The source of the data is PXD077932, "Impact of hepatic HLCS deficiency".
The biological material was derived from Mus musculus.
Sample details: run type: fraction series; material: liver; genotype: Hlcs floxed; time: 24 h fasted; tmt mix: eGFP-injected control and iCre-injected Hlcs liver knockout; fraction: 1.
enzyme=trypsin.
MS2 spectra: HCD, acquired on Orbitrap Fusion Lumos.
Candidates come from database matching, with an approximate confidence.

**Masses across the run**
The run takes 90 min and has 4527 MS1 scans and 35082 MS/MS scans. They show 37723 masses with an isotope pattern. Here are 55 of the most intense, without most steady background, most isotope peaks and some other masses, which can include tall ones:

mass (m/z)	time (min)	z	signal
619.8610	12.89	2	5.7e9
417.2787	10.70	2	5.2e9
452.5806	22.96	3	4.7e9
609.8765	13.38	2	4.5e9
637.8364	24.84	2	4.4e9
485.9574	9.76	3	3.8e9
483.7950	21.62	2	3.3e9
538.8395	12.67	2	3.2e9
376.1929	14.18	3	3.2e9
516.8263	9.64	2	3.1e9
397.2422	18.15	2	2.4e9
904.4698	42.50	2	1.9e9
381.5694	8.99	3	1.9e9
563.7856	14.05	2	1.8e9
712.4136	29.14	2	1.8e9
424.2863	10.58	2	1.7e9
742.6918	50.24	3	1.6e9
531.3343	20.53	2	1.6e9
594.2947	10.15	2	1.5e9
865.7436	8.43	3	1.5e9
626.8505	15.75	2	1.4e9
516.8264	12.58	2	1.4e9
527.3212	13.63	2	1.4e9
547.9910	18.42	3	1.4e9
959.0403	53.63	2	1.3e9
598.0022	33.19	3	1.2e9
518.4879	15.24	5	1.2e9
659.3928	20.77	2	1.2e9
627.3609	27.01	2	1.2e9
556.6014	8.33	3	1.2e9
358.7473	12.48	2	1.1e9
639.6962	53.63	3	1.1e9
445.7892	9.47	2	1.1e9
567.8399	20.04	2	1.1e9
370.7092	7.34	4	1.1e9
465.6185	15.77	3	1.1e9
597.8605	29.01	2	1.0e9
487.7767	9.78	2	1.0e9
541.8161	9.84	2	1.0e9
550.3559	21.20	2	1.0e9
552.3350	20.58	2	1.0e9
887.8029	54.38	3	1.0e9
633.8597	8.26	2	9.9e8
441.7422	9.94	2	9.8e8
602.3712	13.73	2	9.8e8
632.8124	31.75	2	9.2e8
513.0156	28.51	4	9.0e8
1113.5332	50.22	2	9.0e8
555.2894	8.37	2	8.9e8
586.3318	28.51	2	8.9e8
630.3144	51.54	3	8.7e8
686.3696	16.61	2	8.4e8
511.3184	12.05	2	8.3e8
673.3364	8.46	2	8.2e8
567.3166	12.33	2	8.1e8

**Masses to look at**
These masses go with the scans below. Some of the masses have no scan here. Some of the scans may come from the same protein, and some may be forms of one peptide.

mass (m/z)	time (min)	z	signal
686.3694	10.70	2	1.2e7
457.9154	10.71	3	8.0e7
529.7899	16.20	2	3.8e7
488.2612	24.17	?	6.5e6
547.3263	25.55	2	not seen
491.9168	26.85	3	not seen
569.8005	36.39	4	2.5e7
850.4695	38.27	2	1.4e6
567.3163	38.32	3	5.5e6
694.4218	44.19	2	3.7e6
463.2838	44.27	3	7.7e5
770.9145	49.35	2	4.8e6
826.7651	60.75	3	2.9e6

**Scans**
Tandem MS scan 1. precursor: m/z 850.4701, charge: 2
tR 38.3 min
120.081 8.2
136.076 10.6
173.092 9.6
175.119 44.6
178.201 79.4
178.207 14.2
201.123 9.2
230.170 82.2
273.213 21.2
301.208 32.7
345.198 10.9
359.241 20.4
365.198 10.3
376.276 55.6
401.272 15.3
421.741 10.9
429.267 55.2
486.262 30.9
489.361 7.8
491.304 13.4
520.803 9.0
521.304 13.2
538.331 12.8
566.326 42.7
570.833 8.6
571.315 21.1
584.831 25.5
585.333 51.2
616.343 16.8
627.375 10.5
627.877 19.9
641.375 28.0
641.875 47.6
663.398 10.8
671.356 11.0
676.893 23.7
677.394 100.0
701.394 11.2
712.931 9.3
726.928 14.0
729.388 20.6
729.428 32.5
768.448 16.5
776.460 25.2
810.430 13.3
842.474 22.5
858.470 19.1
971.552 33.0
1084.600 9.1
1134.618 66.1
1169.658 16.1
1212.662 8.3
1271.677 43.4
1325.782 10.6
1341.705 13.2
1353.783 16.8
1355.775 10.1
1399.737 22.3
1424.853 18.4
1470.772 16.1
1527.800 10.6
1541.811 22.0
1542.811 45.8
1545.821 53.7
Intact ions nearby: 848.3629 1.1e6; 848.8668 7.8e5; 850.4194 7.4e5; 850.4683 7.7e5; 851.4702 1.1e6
Best match: (tmt)-AQHYLELGAEIAR
Estimated probability: 99%
Other contenders: none found
Annotation: immonium Y 136.08 | y1+ 175.12 | intact tag 230.17 | a1+ 273.21 | b1+ 301.21 | y3+ 359.24 | a2+ 401.27 | b2+ 429.27 | b6++ 486.26 | a3+ 538.33 | b3+ 566.33 | b8++ 571.32 | y6+ 616.34 | b10++ 671.36 | a4+ 701.39 | b4+ 729.39 | y7+ 729.43 | b5+ 842.47 | y8+ 858.47 | y9+ 971.55 | b7+ 1084.60 | y10+ 1134.62 | b9+ 1212.66 | y11+ 1271.68 | b10+ 1341.71 | y12+ 1399.74

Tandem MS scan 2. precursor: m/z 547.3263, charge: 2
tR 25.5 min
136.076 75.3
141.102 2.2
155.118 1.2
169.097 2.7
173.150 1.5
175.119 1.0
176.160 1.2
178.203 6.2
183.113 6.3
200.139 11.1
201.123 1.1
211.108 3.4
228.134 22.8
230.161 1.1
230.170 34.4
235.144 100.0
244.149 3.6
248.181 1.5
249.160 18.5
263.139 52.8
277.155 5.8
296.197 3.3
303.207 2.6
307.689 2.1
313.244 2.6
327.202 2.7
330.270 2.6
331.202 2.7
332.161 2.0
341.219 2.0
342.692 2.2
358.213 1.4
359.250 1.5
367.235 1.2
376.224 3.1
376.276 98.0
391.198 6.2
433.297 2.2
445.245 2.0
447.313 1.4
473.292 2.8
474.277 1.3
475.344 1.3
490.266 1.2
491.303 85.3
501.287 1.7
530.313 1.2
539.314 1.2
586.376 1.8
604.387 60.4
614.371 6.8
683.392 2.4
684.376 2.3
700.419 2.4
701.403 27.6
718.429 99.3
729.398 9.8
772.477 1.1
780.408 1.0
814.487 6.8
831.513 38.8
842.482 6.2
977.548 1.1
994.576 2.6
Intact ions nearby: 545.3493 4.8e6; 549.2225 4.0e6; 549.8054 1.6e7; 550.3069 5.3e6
Best match: VYINLDK(tmt)
Estimated probability: 99%
Other contenders: none found
Annotation: immonium Y 136.08 | internal IN-CO 200.14 | internal IN 228.13 | intact tag 230.17 | a2+ 235.14 | internal YI-CO 249.16 | b2+ 263.14 | internal YI 277.16 | internal INL 341.22 | b3-H2O+ 358.21 | y1-NH3+ 359.25 | b3+ 376.22 | y1+ 376.28 | internal YIN 391.20 | y2-H2O+ 473.29 | y2-NH3+ 474.28 | b4+ 490.27 | y2+ 491.30 | y3-H2O+ 586.38 | y3+ 604.39 | y4-H2O+ 700.42 | y4-NH3+ 701.40 | y4+ 718.43 | y5-NH3+ 814.49 | y5+ 831.51 | y6-NH3+ 977.55 | y6+ 994.58

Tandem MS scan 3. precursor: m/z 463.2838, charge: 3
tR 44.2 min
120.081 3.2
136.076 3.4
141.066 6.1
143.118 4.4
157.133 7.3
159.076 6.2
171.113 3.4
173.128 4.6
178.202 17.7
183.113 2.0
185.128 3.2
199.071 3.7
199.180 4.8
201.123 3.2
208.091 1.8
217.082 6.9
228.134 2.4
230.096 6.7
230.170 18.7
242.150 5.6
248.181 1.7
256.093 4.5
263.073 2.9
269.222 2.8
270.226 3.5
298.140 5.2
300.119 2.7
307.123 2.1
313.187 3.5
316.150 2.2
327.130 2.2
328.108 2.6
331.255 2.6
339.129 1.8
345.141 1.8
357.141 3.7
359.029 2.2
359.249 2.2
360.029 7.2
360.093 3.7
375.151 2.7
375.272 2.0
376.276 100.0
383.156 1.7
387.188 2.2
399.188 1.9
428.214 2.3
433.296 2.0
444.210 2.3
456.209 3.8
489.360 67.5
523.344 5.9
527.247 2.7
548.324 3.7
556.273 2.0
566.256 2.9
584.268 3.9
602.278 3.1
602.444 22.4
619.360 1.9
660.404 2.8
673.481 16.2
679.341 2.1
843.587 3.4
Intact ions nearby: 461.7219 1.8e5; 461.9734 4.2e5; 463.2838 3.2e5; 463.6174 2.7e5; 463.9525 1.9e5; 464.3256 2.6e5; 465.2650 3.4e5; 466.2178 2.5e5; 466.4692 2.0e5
Best match: GTDTVAGIALIK(tmt)
Estimated probability: 99%
Other contenders: none found
Annotation: b2-H2O+ 141.07 | internal VA-CO 143.12 | internal IA-CO 157.13 | b2+ 159.08 | internal VA 171.11 | internal TV-CO 173.13 | internal TV-H2O 183.11 | internal IA 185.13 | internal TD-H2O 199.07 | internal TV 201.12 | internal TD 217.08 | internal VAG 228.13 | intact tag 230.17 | internal AGI 242.15 | b3-H2O+ 256.09 | internal DTV-H2O 298.14 | internal AGIA 313.19 | internal DTV 316.15 | b4-H2O+ 357.14 | y1-NH3+ 359.25 | b4+ 375.15 | y1+ 376.28 | internal DTVA 387.19 | b5-H2O+ 456.21 | y2+ 489.36 | b6-H2O+ 527.25 | b7-H2O+ 584.27 | b7+ 602.28 | y3+ 602.44 | y4+ 673.48 | y6+ 843.59

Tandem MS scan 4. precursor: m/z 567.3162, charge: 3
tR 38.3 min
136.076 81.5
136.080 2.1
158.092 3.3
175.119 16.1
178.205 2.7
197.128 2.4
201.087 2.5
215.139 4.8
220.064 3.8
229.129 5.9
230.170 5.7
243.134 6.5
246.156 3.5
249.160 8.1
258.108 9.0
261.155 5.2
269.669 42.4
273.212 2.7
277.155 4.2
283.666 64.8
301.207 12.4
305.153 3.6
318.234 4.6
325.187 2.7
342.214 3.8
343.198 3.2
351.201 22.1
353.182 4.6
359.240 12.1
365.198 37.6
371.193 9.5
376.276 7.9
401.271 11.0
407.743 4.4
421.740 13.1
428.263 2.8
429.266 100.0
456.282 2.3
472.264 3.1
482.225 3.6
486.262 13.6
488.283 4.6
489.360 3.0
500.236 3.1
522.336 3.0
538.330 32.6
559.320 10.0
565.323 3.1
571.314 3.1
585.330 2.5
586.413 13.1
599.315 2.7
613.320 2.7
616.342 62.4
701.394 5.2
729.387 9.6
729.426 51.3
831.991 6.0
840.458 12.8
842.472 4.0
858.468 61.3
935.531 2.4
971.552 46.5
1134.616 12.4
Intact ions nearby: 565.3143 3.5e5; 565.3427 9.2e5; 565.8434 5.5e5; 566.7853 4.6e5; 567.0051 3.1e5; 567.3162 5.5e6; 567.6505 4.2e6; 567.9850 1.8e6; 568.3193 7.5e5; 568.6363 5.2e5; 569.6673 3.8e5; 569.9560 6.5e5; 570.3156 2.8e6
The same neutral mass as scan 1, at another charge and at about the same time. Shared peaks include that scan's b8++, y1+, y3+, y6+, y7+, y8+, y9+ and y10+.
Best match: (tmt)-AQHYLELGAEIAR
Estimated probability: 99%
Other contenders: none found
Annotation: immonium Y 136.08 | y1-NH3+ 158.09 | y1+ 175.12 | internal AE 201.09 | internal LE-CO 215.14 | y2-NH3+ 229.13 | intact tag 230.17 | internal LE 243.13 | y2+ 246.16 | internal YL-CO 249.16 | internal GAE 258.11 | a1+ 273.21 | internal YL 277.16 | b3++ 283.67 | b1+ 301.21 | y3-NH3+ 342.21 | y3+ 359.24 | b4++ 365.20 | internal ELGA 371.19 | a2+ 401.27 | b5++ 421.74 | b2+ 429.27 | b6++ 486.26 | y4+ 488.28 | a3+ 538.33 | y5+ 559.32 | b8++ 571.31 | y6-NH3+ 599.32 | y6+ 616.34 | a4+ 701.39 | b4+ 729.39 | y7+ 729.43 | y8-H2O+ 840.46 | b5+ 842.47 | y8+ 858.47 | y9+ 971.55 | y10+ 1134.62

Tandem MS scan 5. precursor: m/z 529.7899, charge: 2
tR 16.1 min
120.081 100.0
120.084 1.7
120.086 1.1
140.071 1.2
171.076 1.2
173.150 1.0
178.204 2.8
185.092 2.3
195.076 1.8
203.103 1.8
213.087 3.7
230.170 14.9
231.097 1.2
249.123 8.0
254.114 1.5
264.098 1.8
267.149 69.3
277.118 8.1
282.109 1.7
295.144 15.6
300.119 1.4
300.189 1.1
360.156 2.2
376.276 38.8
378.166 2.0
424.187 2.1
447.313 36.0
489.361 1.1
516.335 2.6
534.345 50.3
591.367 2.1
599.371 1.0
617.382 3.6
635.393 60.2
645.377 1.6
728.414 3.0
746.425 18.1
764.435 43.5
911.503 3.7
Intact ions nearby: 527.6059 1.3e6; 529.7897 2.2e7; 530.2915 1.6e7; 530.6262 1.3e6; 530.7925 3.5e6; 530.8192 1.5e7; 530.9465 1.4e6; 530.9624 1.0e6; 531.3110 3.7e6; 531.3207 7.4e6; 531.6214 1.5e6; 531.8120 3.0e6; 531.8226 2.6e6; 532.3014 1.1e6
Best match: FFETSAK(tmt)
Estimated probability: 99%
Other contenders: none found
Annotation: immonium F 120.08 | internal ET-CO 203.10 | internal ET-H2O 213.09 | intact tag 230.17 | internal ET 231.10 | internal FE-CO 249.12 | a2+ 267.15 | internal FE 277.12 | b2+ 295.14 | internal FET-H2O 360.16 | y1+ 376.28 | internal FET 378.17 | b3+ 424.19 | y2+ 447.31 | y3-H2O+ 516.34 | y3+ 534.35 | y4-H2O+ 617.38 | y4+ 635.39 | y5-H2O+ 746.43 | y5+ 764.44 | y6+ 911.50

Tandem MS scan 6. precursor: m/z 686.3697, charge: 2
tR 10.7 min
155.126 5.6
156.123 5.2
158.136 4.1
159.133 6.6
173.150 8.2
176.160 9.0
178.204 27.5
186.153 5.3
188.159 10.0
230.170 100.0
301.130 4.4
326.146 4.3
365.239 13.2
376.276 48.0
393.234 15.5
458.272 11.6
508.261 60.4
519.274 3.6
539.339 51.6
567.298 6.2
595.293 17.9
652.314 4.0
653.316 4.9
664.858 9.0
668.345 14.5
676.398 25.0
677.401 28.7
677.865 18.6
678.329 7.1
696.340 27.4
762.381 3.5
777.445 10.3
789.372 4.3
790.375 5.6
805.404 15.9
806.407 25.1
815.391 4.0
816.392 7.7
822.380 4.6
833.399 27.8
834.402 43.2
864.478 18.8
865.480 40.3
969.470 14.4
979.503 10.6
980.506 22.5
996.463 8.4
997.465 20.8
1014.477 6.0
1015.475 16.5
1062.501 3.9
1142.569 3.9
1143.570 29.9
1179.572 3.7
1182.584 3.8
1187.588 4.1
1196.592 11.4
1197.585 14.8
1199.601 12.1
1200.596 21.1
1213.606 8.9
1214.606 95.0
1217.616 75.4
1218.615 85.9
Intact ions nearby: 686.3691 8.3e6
Best match: (tmt)-YDSTHYK(tmt)
Estimated probability: 99%
Other contenders: none found
Annotation: intact tag 230.17 | internal STH 326.15 | a1+ 365.24 | y1+ 376.28 | b1+ 393.23 | b2+ 508.26 | y2+ 539.34 | a3+ 567.30 | b3+ 595.29 | a4+ 668.35 | y3+ 676.40 | b4-H2O+ 678.33 | b4+ 696.34 | y4+ 777.45 | a5+ 805.40 | b5-H2O+ 815.39 | b5+ 833.40 | y5+ 864.48 | y6+ 979.50 | b6+ 996.46

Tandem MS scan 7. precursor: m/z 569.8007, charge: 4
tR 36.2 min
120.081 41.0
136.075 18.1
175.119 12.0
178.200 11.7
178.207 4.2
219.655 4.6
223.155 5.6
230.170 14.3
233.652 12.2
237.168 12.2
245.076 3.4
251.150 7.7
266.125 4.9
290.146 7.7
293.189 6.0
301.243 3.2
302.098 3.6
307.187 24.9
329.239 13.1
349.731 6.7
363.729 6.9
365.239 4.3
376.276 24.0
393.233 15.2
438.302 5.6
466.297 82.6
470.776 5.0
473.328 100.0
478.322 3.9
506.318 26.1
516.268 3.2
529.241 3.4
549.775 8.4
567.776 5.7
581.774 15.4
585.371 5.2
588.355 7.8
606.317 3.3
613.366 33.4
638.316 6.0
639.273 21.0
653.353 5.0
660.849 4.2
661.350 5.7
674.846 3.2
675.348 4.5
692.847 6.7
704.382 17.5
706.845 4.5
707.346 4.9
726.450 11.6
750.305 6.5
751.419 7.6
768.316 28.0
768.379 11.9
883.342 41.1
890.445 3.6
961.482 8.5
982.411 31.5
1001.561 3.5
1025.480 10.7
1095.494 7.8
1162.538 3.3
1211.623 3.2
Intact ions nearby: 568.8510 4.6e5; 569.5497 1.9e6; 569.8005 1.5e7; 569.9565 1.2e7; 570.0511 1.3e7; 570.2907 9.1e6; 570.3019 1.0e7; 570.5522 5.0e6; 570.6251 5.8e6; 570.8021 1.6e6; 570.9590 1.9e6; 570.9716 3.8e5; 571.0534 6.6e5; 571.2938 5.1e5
Best match: (tmt)-YLM(ox)DEGAHLHIYDPK(tmt)
Estimated probability: 99%
Other contenders: none found
Annotation: immonium Y 136.08 | intact tag 230.17 | y2++ 237.17 | internal GAH 266.13 | internal DEG 302.10 | a1+ 365.24 | y1+ 376.28 | b1+ 393.23 | y2+ 473.33 | a2+ 478.32 | b2+ 506.32 | internal HIYD 529.24 | b8++ 581.77 | y3+ 588.36 | b9++ 638.32 | b3+ 653.35 | b4-CH4SO+ 704.38 | b10++ 706.85 | b10++ isotope 707.35 | y4+ 751.42 | b4+ 768.38 | b6-CH4SO+ 890.45 | b7-CH4SO+ 961.48 | y6+ 1001.56 | b7+ 1025.48 | b8+ 1162.54 | b9-CH4SO+ 1211.62
Probably mixed in: (tmt)-VHFLVDEGYEDR, 3+, precursor 569.96. Ions: y1+ 175.12 | y2+ 290.15 | b2+ 466.30 | b3+ 613.37 | y5+ 639.27 | b4+ 726.45 | y6+ 768.32 | y7+ 883.34 | y8+ 982.41 | y9+ 1095.49

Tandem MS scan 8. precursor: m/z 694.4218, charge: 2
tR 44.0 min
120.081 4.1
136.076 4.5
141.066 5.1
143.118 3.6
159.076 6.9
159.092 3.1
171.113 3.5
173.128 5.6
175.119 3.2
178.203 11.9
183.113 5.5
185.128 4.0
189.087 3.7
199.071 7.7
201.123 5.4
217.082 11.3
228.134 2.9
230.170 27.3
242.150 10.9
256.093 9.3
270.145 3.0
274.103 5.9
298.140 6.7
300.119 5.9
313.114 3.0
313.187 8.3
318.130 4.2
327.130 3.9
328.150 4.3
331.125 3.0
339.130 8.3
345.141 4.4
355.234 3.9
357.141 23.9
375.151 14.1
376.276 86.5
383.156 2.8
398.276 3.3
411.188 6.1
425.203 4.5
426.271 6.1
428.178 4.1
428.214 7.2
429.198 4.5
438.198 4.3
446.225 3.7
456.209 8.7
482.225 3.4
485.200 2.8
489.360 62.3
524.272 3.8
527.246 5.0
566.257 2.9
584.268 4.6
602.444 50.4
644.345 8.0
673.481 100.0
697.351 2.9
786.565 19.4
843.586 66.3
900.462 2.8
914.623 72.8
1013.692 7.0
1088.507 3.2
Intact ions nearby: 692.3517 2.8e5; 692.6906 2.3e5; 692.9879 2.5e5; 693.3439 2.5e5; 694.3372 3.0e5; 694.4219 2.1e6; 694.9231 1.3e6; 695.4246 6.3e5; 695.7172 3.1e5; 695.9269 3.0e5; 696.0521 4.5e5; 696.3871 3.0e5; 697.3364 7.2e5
The same neutral mass as scan 3, in a different charge state and at about the same time. Shared peaks include that scan's b2+, b4+, y1+, y2+, y3+, y4+ and y6+.
Best match: GTDTVAGIALIK(tmt)
Estimated probability: 99%
Other contenders: none found
Annotation: b2-H2O+ 141.07 | internal VA-CO 143.12 | b2+ 159.08 | internal VA 171.11 | internal TV-CO 173.13 | internal TV-H2O 183.11 | internal IA 185.13 | internal TD-CO 189.09 | internal TD-H2O 199.07 | internal TV 201.12 | internal TD 217.08 | internal VAG 228.13 | intact tag 230.17 | internal AGI 242.15 | b3-H2O+ 256.09 | b3+ 274.10 | internal TDT-H2O 300.12 | internal AGIA 313.19 | internal TDT 318.13 | internal GIAL 355.23 | b4-H2O+ 357.14 | b4+ 375.15 | y1+ 376.28 | b5-H2O+ 456.21 | y2+ 489.36 | b6-H2O+ 527.25 | b7-H2O+ 584.27 | y3+ 602.44 | y4+ 673.48 | b8-H2O+ 697.35 | y5+ 786.57 | y6+ 843.59 | y7+ 914.62 | y8+ 1013.69

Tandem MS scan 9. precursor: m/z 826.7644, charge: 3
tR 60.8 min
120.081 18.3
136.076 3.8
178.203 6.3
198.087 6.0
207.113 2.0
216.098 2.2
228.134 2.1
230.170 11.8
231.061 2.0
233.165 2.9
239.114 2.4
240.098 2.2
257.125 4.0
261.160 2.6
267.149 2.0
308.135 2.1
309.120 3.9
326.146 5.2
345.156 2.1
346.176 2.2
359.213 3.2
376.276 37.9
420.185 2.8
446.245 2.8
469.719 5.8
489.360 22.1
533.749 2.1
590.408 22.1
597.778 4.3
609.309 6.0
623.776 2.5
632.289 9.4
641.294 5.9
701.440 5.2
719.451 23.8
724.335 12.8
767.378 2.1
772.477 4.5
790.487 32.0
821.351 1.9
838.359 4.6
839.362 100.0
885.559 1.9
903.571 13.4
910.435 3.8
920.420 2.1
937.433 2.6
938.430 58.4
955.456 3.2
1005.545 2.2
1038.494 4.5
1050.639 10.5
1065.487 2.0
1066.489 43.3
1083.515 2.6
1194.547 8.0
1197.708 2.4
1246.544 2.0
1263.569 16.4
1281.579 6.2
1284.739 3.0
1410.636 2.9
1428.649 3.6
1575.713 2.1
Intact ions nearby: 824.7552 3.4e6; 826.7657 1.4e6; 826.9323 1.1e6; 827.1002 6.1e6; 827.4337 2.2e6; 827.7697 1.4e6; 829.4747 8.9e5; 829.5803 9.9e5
Best match: (tmt)-ESYDDVQQSFFLAETLK(tmt)
Estimated probability: 99%
Other contenders: none found
Annotation: immonium F 120.08 | immonium Y 136.08 | internal QS-H2O 198.09 | internal QS 216.10 | internal VQ 228.13 | intact tag 230.17 | internal DD 231.06 | internal FL-CO 233.17 | internal QQ 257.13 | internal FL 261.16 | b1+ 359.21 | y1+ 376.28 | b2+ 446.25 | y2+ 489.36 | y3+ 590.41 | b3+ 609.31 | y4-H2O+ 701.44 | y4+ 719.45 | b4+ 724.34 | y5-H2O+ 772.48 | y5+ 790.49 | b5-H2O+ 821.35 | b5+ 839.36 | y6-H2O+ 885.56 | y6+ 903.57 | a6+ 910.44 | b6-H2O+ 920.42 | b6+ 938.43 | a7+ 1038.49 | y7+ 1050.64 | b7+ 1066.49 | b8+ 1194.55 | y8+ 1197.71 | b9-H2O+ 1263.57 | b9+ 1281.58 | y9+ 1284.74 | b10-H2O+ 1410.64 | b10+ 1428.65 | b11+ 1575.71

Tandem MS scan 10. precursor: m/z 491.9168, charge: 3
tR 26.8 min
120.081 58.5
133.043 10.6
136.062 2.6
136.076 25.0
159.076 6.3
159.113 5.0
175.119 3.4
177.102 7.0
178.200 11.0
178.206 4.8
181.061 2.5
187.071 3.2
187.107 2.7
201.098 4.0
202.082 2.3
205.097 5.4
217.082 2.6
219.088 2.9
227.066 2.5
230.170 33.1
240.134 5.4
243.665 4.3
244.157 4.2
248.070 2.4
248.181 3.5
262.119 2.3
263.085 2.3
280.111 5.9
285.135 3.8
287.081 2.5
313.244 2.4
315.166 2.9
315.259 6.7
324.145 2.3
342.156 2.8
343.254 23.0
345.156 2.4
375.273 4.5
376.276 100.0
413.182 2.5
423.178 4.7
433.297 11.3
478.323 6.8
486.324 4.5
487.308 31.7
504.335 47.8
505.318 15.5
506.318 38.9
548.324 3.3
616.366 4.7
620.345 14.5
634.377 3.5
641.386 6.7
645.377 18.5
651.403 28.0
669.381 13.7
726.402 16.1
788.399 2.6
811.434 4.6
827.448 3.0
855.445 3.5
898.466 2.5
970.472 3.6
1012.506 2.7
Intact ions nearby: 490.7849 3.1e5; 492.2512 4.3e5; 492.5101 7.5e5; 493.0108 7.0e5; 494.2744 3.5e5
Best match: ASVGFGGSC(cam)FQK(tmt)
Estimated probability: 99%
Other contenders: none found
Annotation: immonium F 120.08 | immonium C(cam) 133.04 | b2+ 159.08 | internal SV-CO 159.11 | internal GF-CO 177.10 | internal SV 187.11 | internal GGS 202.08 | internal GF 205.10 | intact tag 230.17 | b3-H2O+ 240.13 | y2-NH3++ 244.16 | internal SC(cam) 248.07 | internal GFG 262.12 | b4+ 315.17 | y1+ 376.28 | y2-H2O+ 486.32 | y2-NH3+ 487.31 | y2+ 504.34 | y3-NH3+ 634.38 | y3+ 651.40 | y4+ 811.43 | y5+ 898.47 | y7+ 1012.51

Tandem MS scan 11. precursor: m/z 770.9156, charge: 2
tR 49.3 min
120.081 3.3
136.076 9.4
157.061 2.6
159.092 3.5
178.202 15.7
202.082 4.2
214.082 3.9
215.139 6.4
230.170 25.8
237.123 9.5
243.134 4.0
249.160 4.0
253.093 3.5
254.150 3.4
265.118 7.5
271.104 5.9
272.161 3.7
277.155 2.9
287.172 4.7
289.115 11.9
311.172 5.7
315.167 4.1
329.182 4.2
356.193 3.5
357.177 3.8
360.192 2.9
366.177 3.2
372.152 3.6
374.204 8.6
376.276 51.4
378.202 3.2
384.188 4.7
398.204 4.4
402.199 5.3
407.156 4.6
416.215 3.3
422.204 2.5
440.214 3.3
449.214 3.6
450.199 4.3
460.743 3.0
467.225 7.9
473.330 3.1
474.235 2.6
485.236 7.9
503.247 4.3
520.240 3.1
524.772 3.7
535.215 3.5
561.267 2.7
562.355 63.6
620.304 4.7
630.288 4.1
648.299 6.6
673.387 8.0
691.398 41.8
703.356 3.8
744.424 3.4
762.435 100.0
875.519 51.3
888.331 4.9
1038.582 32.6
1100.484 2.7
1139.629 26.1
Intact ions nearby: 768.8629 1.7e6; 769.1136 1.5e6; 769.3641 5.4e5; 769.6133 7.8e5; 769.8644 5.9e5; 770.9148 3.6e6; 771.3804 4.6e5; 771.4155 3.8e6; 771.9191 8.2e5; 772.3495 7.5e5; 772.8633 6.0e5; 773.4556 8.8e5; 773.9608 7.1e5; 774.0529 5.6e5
Best match: SSGGLTYIAEWK(tmt)
Estimated probability: 99%
Other contenders: none found
Annotation: immonium Y 136.08 | b2-H2O+ 157.06 | immonium W 159.09 | internal SGG 202.08 | b3-H2O+ 214.08 | internal LT 215.14 | intact tag 230.17 | internal TY-CO 237.12 | internal YI-CO 249.16 | internal GLT-H2O 254.15 | internal TY 265.12 | b4-H2O+ 271.10 | internal GLT 272.16 | internal YI 277.16 | b4+ 289.12 | internal SGGL 315.17 | internal GGLT 329.18 | internal LTY-H2O 360.19 | a5+ 374.20 | y1+ 376.28 | internal LTY 378.20 | b5-H2O+ 384.19 | b5+ 402.20 | b6-H2O+ 485.24 | b6+ 503.25 | y2+ 562.36 | b7-H2O+ 648.30 | y3-H2O+ 673.39 | y3+ 691.40 | y4-H2O+ 744.42 | y4+ 762.44 | y5+ 875.52 | y6+ 1038.58 | y7+ 1139.63

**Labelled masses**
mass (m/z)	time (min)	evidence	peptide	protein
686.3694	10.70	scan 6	(tmt)-YDSTHYK(tmt)	Akr1a1
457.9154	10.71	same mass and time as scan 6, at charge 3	(tmt)-YDSTHYK(tmt)	Akr1a1
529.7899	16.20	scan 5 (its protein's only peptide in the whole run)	FFETSAK(tmt)	Rab10 (or a close relative) (rests on one peptide)
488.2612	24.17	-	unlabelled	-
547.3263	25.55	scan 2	VYINLDK(tmt)	Ndufs6
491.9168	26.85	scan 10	ASVGFGGSC(cam)FQK(tmt)	Ugdh
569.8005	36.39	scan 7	(tmt)-YLM(ox)DEGAHLHIYDPK(tmt)	Ugdh
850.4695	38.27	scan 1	(tmt)-AQHYLELGAEIAR	Man1a1
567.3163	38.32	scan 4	(tmt)-AQHYLELGAEIAR	Man1a1
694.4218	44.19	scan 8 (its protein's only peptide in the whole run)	GTDTVAGIALIK(tmt)	Nampt (rests on one peptide)
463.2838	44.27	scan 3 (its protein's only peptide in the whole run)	GTDTVAGIALIK(tmt)	Nampt (rests on one peptide)
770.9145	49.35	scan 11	SSGGLTYIAEWK(tmt)	Man1a1
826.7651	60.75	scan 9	(tmt)-ESYDDVQQSFFLAETLK(tmt)	Man1a1

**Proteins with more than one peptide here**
- Scans 1, 4, 9 and 11: 3 peptides of Mannosyl-oligosaccharide 1,2-alpha-mannosidase IA (Man1a1, P45700). These scans cover residues 454-465, 496-508 and 598-614 of its 655 residues.
- Scans 7 and 10: 2 peptides of UDP-glucose 6-dehydrogenase (Ugdh, O70475). These scans cover residues 268-279 and 356-370 of its 493 residues.